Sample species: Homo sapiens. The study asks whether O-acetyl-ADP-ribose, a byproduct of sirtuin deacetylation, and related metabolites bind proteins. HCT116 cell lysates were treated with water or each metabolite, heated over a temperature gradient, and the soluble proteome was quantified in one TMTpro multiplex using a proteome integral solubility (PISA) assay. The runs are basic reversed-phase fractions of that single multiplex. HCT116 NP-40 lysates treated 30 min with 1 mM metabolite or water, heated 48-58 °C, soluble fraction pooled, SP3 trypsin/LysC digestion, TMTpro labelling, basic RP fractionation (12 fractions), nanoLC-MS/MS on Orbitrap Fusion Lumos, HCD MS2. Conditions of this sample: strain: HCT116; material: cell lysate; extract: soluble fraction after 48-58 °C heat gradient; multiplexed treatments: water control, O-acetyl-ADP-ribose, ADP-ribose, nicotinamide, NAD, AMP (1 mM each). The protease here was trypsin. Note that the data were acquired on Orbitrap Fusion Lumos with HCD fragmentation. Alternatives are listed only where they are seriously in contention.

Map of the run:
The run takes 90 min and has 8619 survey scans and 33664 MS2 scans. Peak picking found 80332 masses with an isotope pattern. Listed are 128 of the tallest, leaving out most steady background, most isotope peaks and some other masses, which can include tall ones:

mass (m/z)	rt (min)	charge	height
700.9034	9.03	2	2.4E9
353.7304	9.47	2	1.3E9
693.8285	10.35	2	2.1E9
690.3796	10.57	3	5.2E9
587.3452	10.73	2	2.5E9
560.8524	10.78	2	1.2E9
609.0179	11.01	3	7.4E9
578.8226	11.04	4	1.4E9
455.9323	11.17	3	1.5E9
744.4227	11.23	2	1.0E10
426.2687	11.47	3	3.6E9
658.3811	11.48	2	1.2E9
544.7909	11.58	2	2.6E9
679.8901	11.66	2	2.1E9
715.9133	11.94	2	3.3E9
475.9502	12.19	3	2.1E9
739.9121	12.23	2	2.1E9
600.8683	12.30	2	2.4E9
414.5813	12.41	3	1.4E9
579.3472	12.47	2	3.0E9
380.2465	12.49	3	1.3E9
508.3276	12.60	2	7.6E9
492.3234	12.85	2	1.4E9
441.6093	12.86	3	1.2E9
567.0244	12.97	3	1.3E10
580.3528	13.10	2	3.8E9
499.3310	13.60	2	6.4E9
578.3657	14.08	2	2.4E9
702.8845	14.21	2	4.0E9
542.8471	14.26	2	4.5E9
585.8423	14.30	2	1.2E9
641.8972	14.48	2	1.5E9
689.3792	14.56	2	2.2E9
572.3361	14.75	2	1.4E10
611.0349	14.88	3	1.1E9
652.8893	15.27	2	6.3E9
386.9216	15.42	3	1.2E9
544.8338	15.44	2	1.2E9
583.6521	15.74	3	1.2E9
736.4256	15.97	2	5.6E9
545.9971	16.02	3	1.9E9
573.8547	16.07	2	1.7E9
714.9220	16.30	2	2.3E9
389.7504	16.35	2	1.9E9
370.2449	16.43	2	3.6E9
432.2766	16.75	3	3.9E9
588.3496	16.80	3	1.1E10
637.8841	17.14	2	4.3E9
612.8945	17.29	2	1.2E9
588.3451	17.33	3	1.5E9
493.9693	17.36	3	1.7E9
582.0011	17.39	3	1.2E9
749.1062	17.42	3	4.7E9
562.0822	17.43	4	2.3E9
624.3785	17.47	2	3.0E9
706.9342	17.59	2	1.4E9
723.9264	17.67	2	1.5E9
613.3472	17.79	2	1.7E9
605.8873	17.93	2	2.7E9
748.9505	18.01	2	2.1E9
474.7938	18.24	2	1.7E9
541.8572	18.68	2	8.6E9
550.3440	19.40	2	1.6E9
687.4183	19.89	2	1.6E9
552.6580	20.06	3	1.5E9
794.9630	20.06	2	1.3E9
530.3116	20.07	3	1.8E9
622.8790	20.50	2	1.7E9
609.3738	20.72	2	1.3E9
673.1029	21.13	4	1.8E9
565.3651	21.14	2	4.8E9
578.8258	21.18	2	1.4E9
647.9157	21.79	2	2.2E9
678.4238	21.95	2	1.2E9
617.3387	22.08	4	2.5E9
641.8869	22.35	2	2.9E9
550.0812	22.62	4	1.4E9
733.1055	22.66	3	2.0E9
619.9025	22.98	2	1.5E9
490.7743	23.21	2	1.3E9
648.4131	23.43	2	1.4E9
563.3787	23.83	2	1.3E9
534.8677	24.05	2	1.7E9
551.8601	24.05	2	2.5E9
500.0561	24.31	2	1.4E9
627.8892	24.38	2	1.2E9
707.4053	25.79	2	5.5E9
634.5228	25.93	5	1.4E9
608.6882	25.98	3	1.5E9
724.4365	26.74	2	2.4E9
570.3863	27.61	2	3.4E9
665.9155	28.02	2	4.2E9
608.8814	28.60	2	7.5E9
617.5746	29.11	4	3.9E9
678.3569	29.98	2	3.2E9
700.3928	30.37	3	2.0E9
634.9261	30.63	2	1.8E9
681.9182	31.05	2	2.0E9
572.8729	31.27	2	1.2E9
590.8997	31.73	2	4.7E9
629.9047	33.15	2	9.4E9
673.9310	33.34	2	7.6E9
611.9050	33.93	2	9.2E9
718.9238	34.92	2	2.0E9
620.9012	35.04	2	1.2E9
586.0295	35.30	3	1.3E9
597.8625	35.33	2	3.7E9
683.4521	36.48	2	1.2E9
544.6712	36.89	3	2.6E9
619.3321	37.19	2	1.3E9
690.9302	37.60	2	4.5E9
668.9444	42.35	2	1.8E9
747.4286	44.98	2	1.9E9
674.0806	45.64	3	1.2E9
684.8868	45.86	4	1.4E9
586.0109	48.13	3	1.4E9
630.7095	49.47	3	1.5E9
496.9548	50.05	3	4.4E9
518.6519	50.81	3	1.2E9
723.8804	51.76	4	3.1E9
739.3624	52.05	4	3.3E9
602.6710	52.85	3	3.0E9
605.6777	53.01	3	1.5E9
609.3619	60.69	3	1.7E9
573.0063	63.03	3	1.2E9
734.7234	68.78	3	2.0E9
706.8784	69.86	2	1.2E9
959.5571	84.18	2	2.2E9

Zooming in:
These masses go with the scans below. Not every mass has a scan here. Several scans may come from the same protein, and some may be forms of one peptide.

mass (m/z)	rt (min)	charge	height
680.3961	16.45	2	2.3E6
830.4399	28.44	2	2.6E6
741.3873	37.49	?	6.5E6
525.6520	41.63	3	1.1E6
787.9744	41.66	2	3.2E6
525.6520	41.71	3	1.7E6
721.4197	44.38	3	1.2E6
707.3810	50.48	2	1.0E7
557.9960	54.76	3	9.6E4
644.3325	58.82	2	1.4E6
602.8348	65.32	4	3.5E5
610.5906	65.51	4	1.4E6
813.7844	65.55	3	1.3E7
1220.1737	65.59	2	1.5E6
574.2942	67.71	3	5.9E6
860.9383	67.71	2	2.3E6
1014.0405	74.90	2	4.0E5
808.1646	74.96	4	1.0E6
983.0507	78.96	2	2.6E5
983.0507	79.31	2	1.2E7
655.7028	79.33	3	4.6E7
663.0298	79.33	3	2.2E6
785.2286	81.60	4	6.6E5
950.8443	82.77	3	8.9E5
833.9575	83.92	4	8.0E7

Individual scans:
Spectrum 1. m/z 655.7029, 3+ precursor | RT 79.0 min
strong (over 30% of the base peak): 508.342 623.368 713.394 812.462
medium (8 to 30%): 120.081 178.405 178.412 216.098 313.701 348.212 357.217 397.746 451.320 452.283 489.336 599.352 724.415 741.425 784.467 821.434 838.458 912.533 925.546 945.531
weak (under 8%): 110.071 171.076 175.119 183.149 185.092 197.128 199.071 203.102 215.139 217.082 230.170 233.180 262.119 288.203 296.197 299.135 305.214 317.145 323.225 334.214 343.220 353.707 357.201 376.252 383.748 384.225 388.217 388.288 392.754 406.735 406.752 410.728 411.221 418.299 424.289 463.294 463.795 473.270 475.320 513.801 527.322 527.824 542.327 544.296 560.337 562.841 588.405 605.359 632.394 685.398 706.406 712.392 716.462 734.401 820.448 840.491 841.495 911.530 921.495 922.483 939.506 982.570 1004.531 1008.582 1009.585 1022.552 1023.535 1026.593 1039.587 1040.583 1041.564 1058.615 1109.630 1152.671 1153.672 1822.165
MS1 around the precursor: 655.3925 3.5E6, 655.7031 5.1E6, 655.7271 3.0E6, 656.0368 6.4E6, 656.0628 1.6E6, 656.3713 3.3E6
Ranked matches:
  [TMTpro]-FFNVLTTNTDGK[TMTpro], probability 99%
From: Gamma-glutamyl hydrolase (GGH, Q92820)
Ions assigned: 120.081 = immonium F, 185.092 = internal-TT-H2O, 197.128 = internal-LT-H2O, 199.071 = internal-TD-H2O, 203.102 = internal-TT, 215.139 = internal-LT, 216.098 = internal-TN, 217.082 = internal-TD, 262.119 = internal-FN, 299.135 = internal-TTN-H2O, 305.214 = whole tag, 317.145 = internal-TTN, 353.707 = y4-H2O^2+, 410.728 = y5-H2O^2+, 411.221 = y5-NH3^2+, 424.289 = a1, 451.320 = y1, 452.283 = b1, 508.342 = y2, 599.352 = b2, 605.359 = y3-H2O, 623.368 = y3, 685.398 = a3, 706.406 = y4-H2O, 713.394 = b3, 724.415 = y4, 784.467 = a4, 812.462 = b4, 820.448 = y5-H2O, 821.434 = y5-NH3, 838.458 = y5, 921.495 = y6-H2O, 922.483 = y6-NH3, 925.546 = b5, 939.506 = y6, 1008.582 = b6-H2O, 1009.585 = b6-H2O iso1, 1022.552 = y7-H2O, 1023.535 = y7-NH3, 1026.593 = b6, 1109.630 = b7-H2O
Likely interfering peptide: [TMTpro]-ALHSVLQAVPLNELR (3+), giving 175.119 = y1, 288.203 = y2, 489.336 = b2, 741.425 = y6, 840.491 = y7, 911.530 = y8, 1039.587 = y9, 1152.671 = y10

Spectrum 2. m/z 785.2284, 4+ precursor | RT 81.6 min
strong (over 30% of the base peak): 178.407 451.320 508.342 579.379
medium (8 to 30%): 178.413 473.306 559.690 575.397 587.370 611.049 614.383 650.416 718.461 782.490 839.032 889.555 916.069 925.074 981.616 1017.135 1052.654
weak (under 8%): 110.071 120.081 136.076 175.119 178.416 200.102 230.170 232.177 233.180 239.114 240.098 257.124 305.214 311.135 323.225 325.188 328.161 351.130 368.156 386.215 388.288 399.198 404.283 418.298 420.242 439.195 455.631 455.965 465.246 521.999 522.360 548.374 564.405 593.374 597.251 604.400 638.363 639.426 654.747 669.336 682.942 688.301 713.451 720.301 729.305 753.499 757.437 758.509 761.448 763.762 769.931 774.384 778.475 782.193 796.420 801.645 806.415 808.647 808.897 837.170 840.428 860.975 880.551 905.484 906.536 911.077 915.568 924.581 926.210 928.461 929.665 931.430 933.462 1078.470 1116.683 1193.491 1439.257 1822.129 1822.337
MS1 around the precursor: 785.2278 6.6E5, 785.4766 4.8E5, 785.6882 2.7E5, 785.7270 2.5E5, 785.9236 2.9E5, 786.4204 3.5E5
Ranked matches:
  [TMTpro]-VSLIK[TMTpro]QSAQLTALAAQQQAAGK[TMTpro], probability 99%
From: Synapse-associated protein 1 (SYAP1, Q96A49)
Ions assigned: 200.102 = internal-AQ, 257.124 = internal-QQ, 305.214 = whole tag, 328.161 = internal-AQQ, 399.198 = internal-AAQQ, 404.283 = b1, 451.320 = y1, 473.306 = b2-H2O, 508.342 = y2, 575.397 = b5^2+, 579.379 = y3, 604.400 = b3, 639.426 = b6^2+, 650.416 = y4, 682.942 = b7^2+, 718.461 = b8^2+, 761.448 = y5-NH3, 778.475 = y5, 782.490 = b9^2+, 839.032 = b10^2+, 880.551 = b11-H2O^2+, 889.555 = b11^2+, 906.536 = y6, 916.069 = b12-H2O^2+, 925.074 = b12^2+, 981.616 = b13^2+, 1017.135 = b14^2+, 1052.654 = b15^2+, 1116.683 = b16^2+

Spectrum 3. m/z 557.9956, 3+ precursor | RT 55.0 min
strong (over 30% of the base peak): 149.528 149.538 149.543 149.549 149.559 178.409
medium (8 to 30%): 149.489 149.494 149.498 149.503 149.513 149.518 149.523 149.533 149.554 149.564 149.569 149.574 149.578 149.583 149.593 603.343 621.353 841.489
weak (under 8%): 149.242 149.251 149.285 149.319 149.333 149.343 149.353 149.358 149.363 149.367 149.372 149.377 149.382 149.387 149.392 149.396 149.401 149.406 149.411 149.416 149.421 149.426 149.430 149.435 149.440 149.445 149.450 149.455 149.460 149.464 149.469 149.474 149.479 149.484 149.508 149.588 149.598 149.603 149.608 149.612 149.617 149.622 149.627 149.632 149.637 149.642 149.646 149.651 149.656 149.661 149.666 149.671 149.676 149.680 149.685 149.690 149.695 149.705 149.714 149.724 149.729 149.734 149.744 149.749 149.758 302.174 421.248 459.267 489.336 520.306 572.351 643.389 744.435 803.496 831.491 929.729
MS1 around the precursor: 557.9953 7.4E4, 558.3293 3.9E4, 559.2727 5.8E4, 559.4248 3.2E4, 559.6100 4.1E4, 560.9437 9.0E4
Ranked matches:
  [TMTpro]-GSATPLPTALGLGGR, probability 65%
From: Interferon regulatory factor 2-binding protein 2 (IRF2BP2, Q7Z5L9), if the peptide is right
Ions assigned: 421.248 = y9^2+, 459.267 = y5, 520.306 = b3, 572.351 = y6, 603.343 = b4-H2O, 621.353 = b4, 643.389 = y7, 744.435 = y8, 803.496 = a6, 831.491 = b6, 841.489 = y9

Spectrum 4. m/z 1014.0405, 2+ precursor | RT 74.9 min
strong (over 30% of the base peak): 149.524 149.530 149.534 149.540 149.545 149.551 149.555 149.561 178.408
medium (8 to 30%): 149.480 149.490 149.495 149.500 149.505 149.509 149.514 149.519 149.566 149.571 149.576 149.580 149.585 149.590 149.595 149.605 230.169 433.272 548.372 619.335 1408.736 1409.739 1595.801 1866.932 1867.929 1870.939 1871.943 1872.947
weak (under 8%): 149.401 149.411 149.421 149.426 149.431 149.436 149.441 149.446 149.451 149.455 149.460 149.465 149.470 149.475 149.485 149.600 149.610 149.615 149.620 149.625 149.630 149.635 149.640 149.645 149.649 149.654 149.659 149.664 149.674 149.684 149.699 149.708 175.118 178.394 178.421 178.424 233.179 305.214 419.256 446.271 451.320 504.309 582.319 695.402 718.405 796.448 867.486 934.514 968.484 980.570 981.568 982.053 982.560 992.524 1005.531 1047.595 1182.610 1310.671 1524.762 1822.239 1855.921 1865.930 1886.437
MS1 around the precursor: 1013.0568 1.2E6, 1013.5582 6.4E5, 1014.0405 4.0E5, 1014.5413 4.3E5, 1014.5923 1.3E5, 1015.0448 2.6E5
Ranked matches:
  [TMTpro]-QADVQTLSSAFEAVTR, probability 90%
From: Membrane-associated phosphatidylinositol transfer protein 1 (PITPNM1, O00562)
Ions assigned: 175.118 = y1, 305.214 = whole tag, 433.272 = b1, 446.271 = y4, 504.309 = b2, 619.335 = b3, 718.405 = b4, 1005.531 = precursor-NH3^2+, 1408.736 = y13

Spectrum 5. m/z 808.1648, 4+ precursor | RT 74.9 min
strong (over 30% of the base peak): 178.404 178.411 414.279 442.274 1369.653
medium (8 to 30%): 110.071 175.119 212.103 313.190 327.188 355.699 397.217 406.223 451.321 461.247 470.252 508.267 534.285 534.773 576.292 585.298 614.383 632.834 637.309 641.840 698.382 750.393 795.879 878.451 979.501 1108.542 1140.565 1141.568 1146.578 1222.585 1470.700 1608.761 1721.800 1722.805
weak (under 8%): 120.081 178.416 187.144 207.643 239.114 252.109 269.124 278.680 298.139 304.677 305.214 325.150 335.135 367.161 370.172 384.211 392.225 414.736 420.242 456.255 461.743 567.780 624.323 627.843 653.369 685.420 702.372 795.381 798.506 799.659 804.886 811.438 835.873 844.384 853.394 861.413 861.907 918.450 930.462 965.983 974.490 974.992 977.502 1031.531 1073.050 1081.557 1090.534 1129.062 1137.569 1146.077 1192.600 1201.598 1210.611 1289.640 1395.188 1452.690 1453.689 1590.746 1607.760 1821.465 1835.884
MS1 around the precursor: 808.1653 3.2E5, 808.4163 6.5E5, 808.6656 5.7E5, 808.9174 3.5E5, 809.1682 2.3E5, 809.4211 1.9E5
Ranked matches:
  [TMTpro]-HPNGTQETILLNHTFNETQIEWFR, probability 99%
From: Aconitate hydratase, mitochondrial (ACO2, Q99798)
Ions assigned: 110.071 = immonium H, 120.081 = immonium F, 175.119 = y1, 212.103 = internal-PN, 239.114 = internal-HT, 252.109 = internal-NH, 269.124 = internal-PNG, 305.214 = whole tag, 327.188 = b3^2+, 355.699 = b4^2+, 370.172 = internal-PNGT, 397.217 = b5-H2O^2+, 406.223 = b5^2+, 414.279 = a1, 442.274 = b1, 461.247 = b6-H2O^2+, 461.743 = b6-NH3^2+, 470.252 = b6^2+, 508.267 = y3, 534.773 = b7^2+, 576.292 = b8-H2O^2+, 585.298 = b8^2+, 632.834 = b9-H2O^2+, 637.309 = y4, 641.840 = b9^2+, 653.369 = b3, 698.382 = b10^2+, 750.393 = y5, 795.381 = y12-H2O^2+, 795.879 = y12-H2O^2+ iso1, 811.438 = b5, 861.413 = y13^2+, 878.451 = y6, 965.983 = y15-NH3^2+, 974.490 = y15^2+, 974.992 = y15^2+ iso1, 979.501 = y7, 1073.050 = y17-NH3^2+, 1081.557 = y17^2+, 1090.534 = y8-H2O, 1108.542 = y8, 1137.569 = y18-NH3^2+, 1146.077 = y18^2+, 1146.578 = y18^2+ iso1, 1201.598 = y19-NH3^2+, 1222.585 = y9, 1369.653 = y10, 1452.690 = y11-H2O, 1453.689 = y11-H2O iso1, 1470.700 = y11, 1590.746 = y12-NH3, 1607.760 = y12, 1608.761 = y12 iso1, 1721.800 = y13, 1722.805 = y13 iso1

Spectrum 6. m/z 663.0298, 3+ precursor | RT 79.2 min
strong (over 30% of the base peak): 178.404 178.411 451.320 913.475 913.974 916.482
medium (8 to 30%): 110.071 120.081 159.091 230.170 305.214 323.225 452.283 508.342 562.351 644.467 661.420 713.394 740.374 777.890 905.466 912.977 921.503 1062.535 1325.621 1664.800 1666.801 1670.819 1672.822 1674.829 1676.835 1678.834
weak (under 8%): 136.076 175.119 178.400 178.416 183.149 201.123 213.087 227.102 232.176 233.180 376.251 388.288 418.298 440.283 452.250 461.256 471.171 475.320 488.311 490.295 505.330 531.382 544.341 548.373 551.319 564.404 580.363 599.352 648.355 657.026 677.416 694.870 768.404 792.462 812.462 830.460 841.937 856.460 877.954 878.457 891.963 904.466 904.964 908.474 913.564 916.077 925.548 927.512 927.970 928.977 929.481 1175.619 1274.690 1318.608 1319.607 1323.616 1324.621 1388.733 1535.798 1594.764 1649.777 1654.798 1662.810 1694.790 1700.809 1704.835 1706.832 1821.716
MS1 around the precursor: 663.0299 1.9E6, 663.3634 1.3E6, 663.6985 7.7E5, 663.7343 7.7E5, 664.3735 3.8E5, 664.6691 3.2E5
Ranked matches:
  [TMTpro]-FFNVLTTNTDGK[TMTpro] with a sodium ion in place of a proton (+21.982 Da); the site is not settled, probability 40%
From: Gamma-glutamyl hydrolase (GGH, Q92820), if the peptide is right
Ions assigned: 120.081 = immonium F, 305.214 = whole tag, 451.320 = y1, 452.283 = b1, 508.342 = y2, 599.352 = b2, 657.026 = precursor-H2O^3+, 694.870 = y10^2+, 713.394 = b3, 768.404 = y11^2+, 812.462 = b4, 925.548 = b5, 1062.535 = y7, 1175.619 = y8, 1274.690 = y9, 1388.733 = y10, 1535.798 = y11

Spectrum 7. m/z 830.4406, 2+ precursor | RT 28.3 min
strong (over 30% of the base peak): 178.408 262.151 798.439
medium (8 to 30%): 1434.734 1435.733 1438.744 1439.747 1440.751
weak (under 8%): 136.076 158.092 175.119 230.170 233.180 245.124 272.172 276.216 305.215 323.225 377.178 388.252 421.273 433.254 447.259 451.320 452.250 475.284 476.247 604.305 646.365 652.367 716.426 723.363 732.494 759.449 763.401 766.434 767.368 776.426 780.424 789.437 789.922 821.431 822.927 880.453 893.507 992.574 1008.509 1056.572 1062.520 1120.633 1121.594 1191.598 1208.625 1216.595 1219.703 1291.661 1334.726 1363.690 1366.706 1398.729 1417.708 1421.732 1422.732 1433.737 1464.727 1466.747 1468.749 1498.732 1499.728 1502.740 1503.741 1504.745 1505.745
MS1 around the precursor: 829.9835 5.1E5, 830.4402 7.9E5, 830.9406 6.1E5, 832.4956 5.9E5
Ranked matches:
  [TMTpro]-M[Oxidation]SLQLYQVDSR, probability 99%
From: 5'-AMP-activated protein kinase catalytic subunit alpha-1 (PRKAA1, Q13131)
Ions assigned: 136.076 = immonium Y, 158.092 = y1-NH3, 175.119 = y1, 245.124 = y2-NH3, 262.151 = y2, 305.215 = whole tag, 377.178 = y3, 452.250 = b1, 475.284 = b2-CH4SO, 476.247 = y4, 604.305 = y5, 652.367 = b3, 716.426 = b4-CH4SO, 763.401 = b4-NH3, 767.368 = y6, 780.424 = b4, 798.439 = precursor-CH4SO^2+, 821.431 = precursor-H2O^2+, 880.453 = y7, 893.507 = b5, 992.574 = b6-CH4SO, 1008.509 = y8, 1056.572 = b6, 1120.633 = b7-CH4SO, 1121.594 = y9, 1191.598 = y10-NH3, 1208.625 = y10, 1219.703 = b8-CH4SO, 1334.726 = b9-CH4SO, 1398.729 = b9

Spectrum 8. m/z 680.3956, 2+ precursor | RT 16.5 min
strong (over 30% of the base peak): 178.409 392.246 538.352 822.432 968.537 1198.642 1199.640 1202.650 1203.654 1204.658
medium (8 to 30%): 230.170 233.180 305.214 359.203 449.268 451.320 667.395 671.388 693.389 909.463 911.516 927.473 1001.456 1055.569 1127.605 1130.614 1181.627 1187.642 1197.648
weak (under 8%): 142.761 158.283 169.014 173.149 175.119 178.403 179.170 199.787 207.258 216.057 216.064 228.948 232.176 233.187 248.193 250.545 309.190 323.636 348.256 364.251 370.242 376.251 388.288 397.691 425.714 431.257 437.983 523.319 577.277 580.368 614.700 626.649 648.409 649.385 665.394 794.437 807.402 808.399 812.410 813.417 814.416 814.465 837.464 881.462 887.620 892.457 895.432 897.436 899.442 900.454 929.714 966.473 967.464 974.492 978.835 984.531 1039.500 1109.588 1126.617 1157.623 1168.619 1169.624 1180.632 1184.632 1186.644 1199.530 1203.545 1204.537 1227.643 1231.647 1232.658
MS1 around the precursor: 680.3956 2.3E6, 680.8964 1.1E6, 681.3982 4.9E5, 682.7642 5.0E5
Ranked matches:
  [TMTpro]-SGPFESK[TMTpro], probability 90%
From: Interferon regulatory factor 2-binding protein 2 (IRF2BP2, Q7Z5L9)
Ions assigned: 305.214 = whole tag, 364.251 = a1, 392.246 = b1, 431.257 = b2-H2O, 449.268 = b2, 451.320 = y1, 538.352 = y2, 649.385 = y3-H2O, 665.394 = a4, 667.395 = y3, 671.388 = precursor-H2O^2+, 693.389 = b4, 794.437 = a5, 814.465 = y4, 822.432 = b5, 909.463 = b6, 911.516 = y5, 968.537 = y6

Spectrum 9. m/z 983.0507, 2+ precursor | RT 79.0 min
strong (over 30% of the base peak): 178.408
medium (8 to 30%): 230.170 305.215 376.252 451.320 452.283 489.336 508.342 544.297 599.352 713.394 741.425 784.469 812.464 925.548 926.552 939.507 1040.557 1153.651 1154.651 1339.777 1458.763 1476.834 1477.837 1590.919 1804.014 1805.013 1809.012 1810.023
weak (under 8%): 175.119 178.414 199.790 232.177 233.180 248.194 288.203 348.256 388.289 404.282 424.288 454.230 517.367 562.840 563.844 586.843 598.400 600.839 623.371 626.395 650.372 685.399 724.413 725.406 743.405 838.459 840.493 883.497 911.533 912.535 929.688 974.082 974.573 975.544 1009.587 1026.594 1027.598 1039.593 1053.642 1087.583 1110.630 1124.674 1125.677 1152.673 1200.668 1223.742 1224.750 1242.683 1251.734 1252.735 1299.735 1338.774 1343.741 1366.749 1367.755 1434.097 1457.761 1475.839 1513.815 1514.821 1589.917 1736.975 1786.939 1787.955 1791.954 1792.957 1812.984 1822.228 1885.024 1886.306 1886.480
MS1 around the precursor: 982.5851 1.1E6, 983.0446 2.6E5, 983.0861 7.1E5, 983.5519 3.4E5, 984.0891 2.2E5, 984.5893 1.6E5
The same neutral mass as scan 1, at another charge and at about the same time. The peaks in common include scan 1's b5, b6, y1, y2, y3, y4, y5 and y6.
Ranked matches:
  [TMTpro]-FFNVLTTNTDGK[TMTpro], probability 99%
From: Gamma-glutamyl hydrolase (GGH, Q92820)
Ions assigned: 305.215 = whole tag, 424.288 = a1, 451.320 = y1, 452.283 = b1, 508.342 = y2, 599.352 = b2, 623.371 = y3, 685.399 = a3, 713.394 = b3, 724.413 = y4, 784.469 = a4, 812.464 = b4, 838.459 = y5, 925.548 = b5, 926.552 = b5 iso1, 939.507 = y6, 1026.594 = b6, 1040.557 = y7, 1366.749 = y10, 1457.761 = b10, 1513.815 = y11

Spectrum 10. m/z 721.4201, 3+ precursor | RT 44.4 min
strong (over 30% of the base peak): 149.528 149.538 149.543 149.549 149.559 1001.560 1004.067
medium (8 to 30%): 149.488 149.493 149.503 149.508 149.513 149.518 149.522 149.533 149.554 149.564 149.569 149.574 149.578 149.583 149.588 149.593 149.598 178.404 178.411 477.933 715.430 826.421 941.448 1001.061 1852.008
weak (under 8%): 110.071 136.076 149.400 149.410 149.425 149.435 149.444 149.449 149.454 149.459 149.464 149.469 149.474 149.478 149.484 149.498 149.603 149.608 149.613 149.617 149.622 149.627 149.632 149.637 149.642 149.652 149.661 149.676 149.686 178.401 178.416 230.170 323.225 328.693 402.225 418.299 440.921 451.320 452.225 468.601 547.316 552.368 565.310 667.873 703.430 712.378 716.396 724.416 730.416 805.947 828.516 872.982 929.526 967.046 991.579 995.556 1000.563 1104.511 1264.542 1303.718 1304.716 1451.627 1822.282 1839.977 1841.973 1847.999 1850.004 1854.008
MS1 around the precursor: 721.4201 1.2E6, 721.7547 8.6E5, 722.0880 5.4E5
Ranked matches:
  [TMTpro]-LIGDRPNTYIYTK[TMTpro], probability 90%
From: Fatty acyl-CoA reductase 1 (FAR1, Q8WVX9)
Ions assigned: 136.076 = immonium Y, 418.299 = b1, 451.320 = y1, 552.368 = y2, 667.873 = b9^2+, 703.430 = b4, 715.430 = y3, 724.416 = b10^2+, 730.416 = y9^2+, 805.947 = b11^2+, 828.516 = y4, 872.982 = y12^2+, 991.579 = y5, 1303.718 = y8, 1304.716 = y8 iso1

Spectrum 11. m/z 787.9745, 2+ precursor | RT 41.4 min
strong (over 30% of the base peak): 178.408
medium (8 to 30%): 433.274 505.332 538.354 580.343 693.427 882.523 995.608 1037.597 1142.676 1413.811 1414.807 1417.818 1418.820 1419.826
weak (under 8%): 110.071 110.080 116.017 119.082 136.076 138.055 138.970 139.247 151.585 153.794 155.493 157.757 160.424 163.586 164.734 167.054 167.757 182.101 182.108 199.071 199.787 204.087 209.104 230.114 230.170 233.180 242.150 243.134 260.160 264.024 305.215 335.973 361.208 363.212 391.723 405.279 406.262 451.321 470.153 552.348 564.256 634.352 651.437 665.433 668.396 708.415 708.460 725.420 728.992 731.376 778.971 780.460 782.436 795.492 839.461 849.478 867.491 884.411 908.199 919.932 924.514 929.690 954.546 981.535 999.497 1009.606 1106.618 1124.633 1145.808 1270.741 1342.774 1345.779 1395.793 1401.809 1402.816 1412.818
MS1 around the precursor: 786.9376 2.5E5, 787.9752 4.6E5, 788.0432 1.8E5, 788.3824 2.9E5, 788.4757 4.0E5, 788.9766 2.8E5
Ranked matches:
  [TMTpro]-QFISSGLSK[TMTpro], probability 99%
From: Aconitate hydratase, mitochondrial (ACO2, Q99798)
Ions assigned: 305.215 = whole tag, 405.279 = a1, 433.274 = b1, 451.321 = y1, 538.354 = y2, 552.348 = a2, 580.343 = b2, 651.437 = y3, 665.433 = a3, 693.427 = b3, 708.460 = y4, 778.971 = precursor-H2O^2+, 780.460 = b4, 795.492 = y5, 849.478 = b5-H2O, 867.491 = b5, 882.523 = y6, 924.514 = b6, 995.608 = y7, 1009.606 = a7, 1037.597 = b7, 1106.618 = b8-H2O, 1124.633 = b8, 1142.676 = y8

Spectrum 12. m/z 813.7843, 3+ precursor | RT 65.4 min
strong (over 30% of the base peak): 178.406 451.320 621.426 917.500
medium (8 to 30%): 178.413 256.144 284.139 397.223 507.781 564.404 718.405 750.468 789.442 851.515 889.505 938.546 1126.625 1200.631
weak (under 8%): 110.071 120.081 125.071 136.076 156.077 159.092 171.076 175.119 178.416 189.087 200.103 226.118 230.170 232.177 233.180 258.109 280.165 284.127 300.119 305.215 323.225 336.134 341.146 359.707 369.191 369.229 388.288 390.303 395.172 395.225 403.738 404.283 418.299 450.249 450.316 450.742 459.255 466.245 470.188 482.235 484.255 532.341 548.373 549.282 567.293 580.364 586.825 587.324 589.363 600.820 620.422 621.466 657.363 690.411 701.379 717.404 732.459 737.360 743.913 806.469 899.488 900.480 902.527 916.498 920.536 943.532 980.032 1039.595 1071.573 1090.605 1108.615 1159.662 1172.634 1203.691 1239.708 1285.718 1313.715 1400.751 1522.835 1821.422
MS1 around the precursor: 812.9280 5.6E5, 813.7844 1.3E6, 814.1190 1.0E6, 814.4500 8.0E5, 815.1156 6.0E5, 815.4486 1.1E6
Ranked matches:
  [TMTpro]-INGEAQPWLSTSTEGLK[TMTpro], probability 99%
From: Interferon regulatory factor 2-binding protein 2 (IRF2BP2, Q7Z5L9)
Ions assigned: 159.092 = immonium W, 171.076 = internal-ST-H2O, 189.087 = internal-ST, 200.103 = internal-AQ, 226.118 = internal-QP, 256.144 = internal-PW-CO, 258.109 = internal-GEA, 284.139 = internal-PW, 305.215 = whole tag, 390.303 = a1, 397.223 = internal-PWL, 418.299 = b1, 451.320 = y1, 484.255 = internal-PWLS, 532.341 = b2, 564.404 = y2, 589.363 = b3, 621.426 = y3, 690.411 = a4, 701.379 = b4-NH3, 718.405 = b4, 732.459 = y4-H2O, 750.468 = y4, 789.442 = b5, 851.515 = y5, 889.505 = a6, 899.488 = b6-H2O, 900.480 = b6-NH3, 917.500 = b6, 920.536 = y6-H2O, 938.546 = y6, 1039.595 = y7, 1108.615 = y8-H2O, 1126.625 = y8, 1172.634 = a8, 1200.631 = b8, 1239.708 = y9, 1285.718 = a9, 1313.715 = b9, 1400.751 = b10, 1522.835 = y11

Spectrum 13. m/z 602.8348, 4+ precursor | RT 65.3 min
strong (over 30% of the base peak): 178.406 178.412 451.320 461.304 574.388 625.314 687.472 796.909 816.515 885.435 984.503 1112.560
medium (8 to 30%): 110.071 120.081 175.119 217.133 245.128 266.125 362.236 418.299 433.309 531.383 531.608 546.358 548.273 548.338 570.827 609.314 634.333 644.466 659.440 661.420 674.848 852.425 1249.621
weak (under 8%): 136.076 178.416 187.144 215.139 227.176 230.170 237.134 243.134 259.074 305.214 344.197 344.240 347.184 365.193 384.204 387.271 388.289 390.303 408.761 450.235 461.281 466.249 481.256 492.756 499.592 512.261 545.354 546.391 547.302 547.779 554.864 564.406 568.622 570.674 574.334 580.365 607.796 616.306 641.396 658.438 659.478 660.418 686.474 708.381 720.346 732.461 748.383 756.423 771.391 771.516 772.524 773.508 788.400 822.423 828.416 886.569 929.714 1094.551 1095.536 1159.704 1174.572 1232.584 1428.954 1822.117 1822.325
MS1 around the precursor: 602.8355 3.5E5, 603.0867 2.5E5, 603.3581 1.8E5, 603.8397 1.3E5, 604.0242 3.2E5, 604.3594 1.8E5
Ranked matches:
  [TMTpro]-GVLLEPFVHQVGGHSC[Carbamidomethyl]VLR, probability 99%
From: Inositol hexakisphosphate kinase 2 (IP6K2, Q9UHH9)
Ions assigned: 110.071 = immonium H, 120.081 = immonium F, 175.119 = y1, 215.139 = internal-LE-CO, 217.133 = internal-PF-CO, 227.176 = internal-LL, 237.134 = internal-VH, 243.134 = internal-LE, 245.128 = internal-PF, 266.125 = internal-HQ, 305.214 = whole tag, 344.197 = internal-PFV, 362.236 = b1, 365.193 = internal-VHQ, 384.204 = internal-FVH, 387.271 = y3, 433.309 = a2, 450.235 = y12^3+, 461.304 = b2, 481.256 = internal-PFVH, 492.756 = y9^2+, 512.261 = internal-FVHQ, 531.608 = y14^3+, 546.391 = a3, 547.302 = y4, 547.779 = y10-H2O^2+, 548.273 = y10-NH3^2+, 574.388 = b3, 609.314 = internal-PFVHQ, 616.306 = y11-H2O^2+, 625.314 = y11^2+, 634.333 = y5, 659.478 = a4, 674.848 = y12^2+, 687.472 = b4, 708.381 = internal-PFVHQV, 748.383 = y13^2+, 771.391 = y6, 788.400 = y14-NH3^2+, 796.909 = y14^2+, 816.515 = b5, 828.416 = y7, 852.425 = y15-H2O^2+, 885.435 = y8, 984.503 = y9, 1094.551 = y10-H2O, 1095.536 = y10-NH3, 1112.560 = y10, 1159.704 = b8, 1232.584 = y11-NH3, 1249.621 = y11

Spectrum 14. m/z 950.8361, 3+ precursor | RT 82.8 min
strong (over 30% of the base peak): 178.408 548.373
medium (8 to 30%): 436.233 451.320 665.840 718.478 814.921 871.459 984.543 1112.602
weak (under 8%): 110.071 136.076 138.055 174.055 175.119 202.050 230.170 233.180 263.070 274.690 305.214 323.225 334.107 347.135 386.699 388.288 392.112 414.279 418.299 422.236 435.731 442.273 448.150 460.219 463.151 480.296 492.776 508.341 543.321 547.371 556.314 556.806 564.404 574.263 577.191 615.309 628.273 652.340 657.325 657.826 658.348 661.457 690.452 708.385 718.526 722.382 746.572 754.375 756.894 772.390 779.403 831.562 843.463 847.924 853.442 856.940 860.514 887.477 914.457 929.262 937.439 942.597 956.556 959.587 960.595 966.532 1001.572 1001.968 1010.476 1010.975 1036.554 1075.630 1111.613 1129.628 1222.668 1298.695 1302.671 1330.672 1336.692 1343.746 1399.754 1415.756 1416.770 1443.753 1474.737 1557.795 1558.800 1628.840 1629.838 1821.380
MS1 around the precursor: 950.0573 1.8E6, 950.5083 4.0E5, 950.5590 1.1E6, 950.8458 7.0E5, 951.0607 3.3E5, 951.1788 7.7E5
Ranked matches:
  [TMTpro]-HTDNVIQW[Dioxidation]LNAM[Oxidation]DEIGLPK[TMTpro], probability 90%
From: Ras GTPase-activating-like protein IQGAP1 (IQGAP1, P46940)
Ions assigned: 110.071 = immonium H, 263.070 = internal-M[Oxidation]D, 274.690 = y2^2+, 305.214 = whole tag, 334.107 = internal-AM[Oxidation]D, 347.135 = internal-QW[Dioxidation], 386.699 = b4^2+, 392.112 = internal-M[Oxidation]DE, 414.279 = a1, 436.233 = b5^2+, 442.273 = b1, 448.150 = internal-NAM[Oxidation]D, 451.320 = y1, 460.219 = internal-IQW[Dioxidation], 463.151 = internal-AM[Oxidation]DE, 492.776 = b6^2+, 543.321 = b2, 548.373 = y2, 556.806 = b7^2+, 574.263 = internal-QW[Dioxidation]LN, 657.325 = b8-NH3^2+, 657.826 = b8-NH3^2+ iso1, 658.348 = b3, 661.457 = y3, 665.840 = b8^2+, 718.478 = y4, 722.382 = b9^2+, 754.375 = b4-H2O, 772.390 = b4, 779.403 = b10^2+, 814.921 = b11^2+, 831.562 = y5, 843.463 = a5, 853.442 = b5-H2O, 871.459 = b5, 937.439 = b13-NH3^2+, 942.597 = y6-H2O, 966.532 = b6-H2O, 984.543 = b6, 1001.968 = b14-NH3^2+, 1010.476 = b14^2+, 1075.630 = y7, 1112.602 = b7, 1222.668 = y8, 1302.671 = a8, 1330.672 = b8, 1343.746 = y10-CH4SO, 1415.756 = a9, 1416.770 = a9 iso1, 1443.753 = b9, 1557.795 = b10, 1558.800 = b10 iso1, 1628.840 = b11, 1629.838 = b11 iso1

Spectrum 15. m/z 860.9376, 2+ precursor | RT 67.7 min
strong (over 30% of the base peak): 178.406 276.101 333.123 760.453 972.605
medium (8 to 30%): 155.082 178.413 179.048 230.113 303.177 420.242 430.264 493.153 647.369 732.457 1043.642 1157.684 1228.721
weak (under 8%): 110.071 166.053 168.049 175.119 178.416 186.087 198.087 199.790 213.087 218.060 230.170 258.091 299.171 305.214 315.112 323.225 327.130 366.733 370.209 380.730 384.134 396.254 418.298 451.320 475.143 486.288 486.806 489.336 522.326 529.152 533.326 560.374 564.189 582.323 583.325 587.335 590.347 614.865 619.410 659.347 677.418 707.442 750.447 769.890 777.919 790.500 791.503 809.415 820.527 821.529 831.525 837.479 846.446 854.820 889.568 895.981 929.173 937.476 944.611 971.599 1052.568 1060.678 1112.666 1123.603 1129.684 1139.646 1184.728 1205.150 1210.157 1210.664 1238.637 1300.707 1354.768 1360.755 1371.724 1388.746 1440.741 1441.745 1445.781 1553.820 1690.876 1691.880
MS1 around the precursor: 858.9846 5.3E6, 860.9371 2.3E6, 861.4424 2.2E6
Ranked matches:
  [TMTpro]-DLGGIVLANAC[Carbamidomethyl]GPC[Carbamidomethyl], probability 99%
From: Aconitate hydratase, mitochondrial (ACO2, Q99798)
Ions assigned: 155.082 = internal-GP, 179.048 = y1, 186.087 = internal-AN, 218.060 = internal-C[Carbamidomethyl]G, 258.091 = y2-H2O, 276.101 = y2, 299.171 = internal-LAN, 305.214 = whole tag, 315.112 = y3-H2O, 333.123 = y3, 370.209 = internal-LANA, 420.242 = b1, 475.143 = y4-H2O, 493.153 = y4, 533.326 = b2, 564.189 = y5, 590.347 = b3, 647.369 = b4, 732.457 = a5, 760.453 = b5, 944.611 = a7, 972.605 = b7, 1043.642 = b8, 1129.684 = a9, 1157.684 = b9, 1228.721 = b10, 1360.755 = a11, 1371.724 = b11-NH3, 1388.746 = b11, 1445.781 = b12

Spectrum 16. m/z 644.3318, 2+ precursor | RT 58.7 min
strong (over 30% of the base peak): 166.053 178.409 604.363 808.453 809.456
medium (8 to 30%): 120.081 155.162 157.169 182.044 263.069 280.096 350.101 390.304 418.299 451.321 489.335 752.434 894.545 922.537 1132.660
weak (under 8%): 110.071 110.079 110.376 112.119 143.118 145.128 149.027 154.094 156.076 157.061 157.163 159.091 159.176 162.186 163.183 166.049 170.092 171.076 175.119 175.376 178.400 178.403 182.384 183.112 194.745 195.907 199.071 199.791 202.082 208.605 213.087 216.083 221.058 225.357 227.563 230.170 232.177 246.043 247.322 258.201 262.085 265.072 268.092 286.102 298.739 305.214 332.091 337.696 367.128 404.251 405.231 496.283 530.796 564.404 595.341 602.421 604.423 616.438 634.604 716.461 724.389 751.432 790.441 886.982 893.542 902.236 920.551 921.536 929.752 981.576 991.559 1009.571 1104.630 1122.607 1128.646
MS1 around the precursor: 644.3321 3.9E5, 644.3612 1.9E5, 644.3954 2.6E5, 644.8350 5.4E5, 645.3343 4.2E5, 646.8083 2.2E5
Ranked matches:
  [TMTpro]-IADFGLSNM[Oxidation], probability 99%
From: 5'-AMP-activated protein kinase catalytic subunit alpha-1 (PRKAA1, Q13131) (or a close relative)
Ions assigned: 120.081 = immonium F, 166.053 = y1, 262.085 = y2-H2O, 263.069 = y2-NH3, 280.096 = y2, 305.214 = whole tag, 350.101 = y3-NH3, 367.128 = y3, 390.304 = a1, 418.299 = b1, 489.335 = b2, 604.363 = b3, 751.432 = b4, 790.441 = b5-H2O, 808.453 = b5, 893.542 = a6, 921.536 = b6, 1122.607 = b8

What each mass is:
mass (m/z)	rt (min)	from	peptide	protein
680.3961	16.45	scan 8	[TMTpro]-SGPFESK[TMTpro]	IRF2BP2
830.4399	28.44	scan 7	[TMTpro]-M[Oxidation]SLQLYQVDSR	PRKAA1
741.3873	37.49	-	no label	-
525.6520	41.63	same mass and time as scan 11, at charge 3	[TMTpro]-QFISSGLSK[TMTpro]	ACO2
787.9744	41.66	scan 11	[TMTpro]-QFISSGLSK[TMTpro]	ACO2
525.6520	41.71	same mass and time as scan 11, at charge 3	[TMTpro]-QFISSGLSK[TMTpro]	ACO2
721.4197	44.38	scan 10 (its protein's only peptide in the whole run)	[TMTpro]-LIGDRPNTYIYTK[TMTpro]	FAR1 (rests on one peptide)
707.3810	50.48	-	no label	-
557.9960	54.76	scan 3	[TMTpro]-GSATPLPTALGLGGR (uncertain)	IRF2BP2, if the peptide is right
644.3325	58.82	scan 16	[TMTpro]-IADFGLSNM[Oxidation]	PRKAA1 (or a close relative)
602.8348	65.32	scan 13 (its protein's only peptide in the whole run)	[TMTpro]-GVLLEPFVHQVGGHSC[Carbamidomethyl]VLR	IP6K2 (rests on one peptide)
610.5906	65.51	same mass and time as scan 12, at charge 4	[TMTpro]-INGEAQPWLSTSTEGLK[TMTpro]	IRF2BP2
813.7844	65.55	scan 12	[TMTpro]-INGEAQPWLSTSTEGLK[TMTpro]	IRF2BP2
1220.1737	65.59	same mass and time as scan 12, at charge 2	[TMTpro]-INGEAQPWLSTSTEGLK[TMTpro]	IRF2BP2
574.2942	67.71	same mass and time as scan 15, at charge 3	[TMTpro]-DLGGIVLANAC[Carbamidomethyl]GPC[Carbamidomethyl]	ACO2
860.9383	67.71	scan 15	[TMTpro]-DLGGIVLANAC[Carbamidomethyl]GPC[Carbamidomethyl]	ACO2
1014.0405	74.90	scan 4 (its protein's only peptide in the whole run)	[TMTpro]-QADVQTLSSAFEAVTR	PITPNM1 (rests on one peptide)
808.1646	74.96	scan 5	[TMTpro]-HPNGTQETILLNHTFNETQIEWFR	ACO2
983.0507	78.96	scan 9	[TMTpro]-FFNVLTTNTDGK[TMTpro]	GGH
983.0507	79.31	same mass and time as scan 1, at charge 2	[TMTpro]-FFNVLTTNTDGK[TMTpro]	GGH
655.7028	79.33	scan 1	[TMTpro]-FFNVLTTNTDGK[TMTpro]	GGH
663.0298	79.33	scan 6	[TMTpro]-FFNVLTTNTDGK[TMTpro] with a sodium ion in place of a proton (+21.982 Da) (unlocalised) (only a guess)	GGH, if the peptide is right
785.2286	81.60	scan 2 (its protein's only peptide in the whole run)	[TMTpro]-VSLIK[TMTpro]QSAQLTALAAQQQAAGK[TMTpro]	SYAP1 (rests on one peptide)
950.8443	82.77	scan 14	[TMTpro]-HTDNVIQW[Dioxidation]LNAM[Oxidation]DEIGLPK[TMTpro]	IQGAP1
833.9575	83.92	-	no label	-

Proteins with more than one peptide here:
- Scans 5, 11 and 15: 3 peptides of Aconitate hydratase, mitochondrial (ACO2, Q99798). These scans cover residues 109-117, 438-451 and 744-767 of its 780 residues.
- Scans 7 and 16: 2 peptides of 5'-AMP-activated protein kinase catalytic subunit alpha-1 (PRKAA1, Q13131). These scans cover residues 166-174 and 458-468 of its 559 residues. 1 of the peptides could also come from a close relative.
- Scans 8 and 12: 2 peptides of Interferon regulatory factor 2-binding protein 2 (IRF2BP2, Q7Z5L9). These scans cover residues 318-324 and 372-388 of its 587 residues. Scan 3 may belong here too.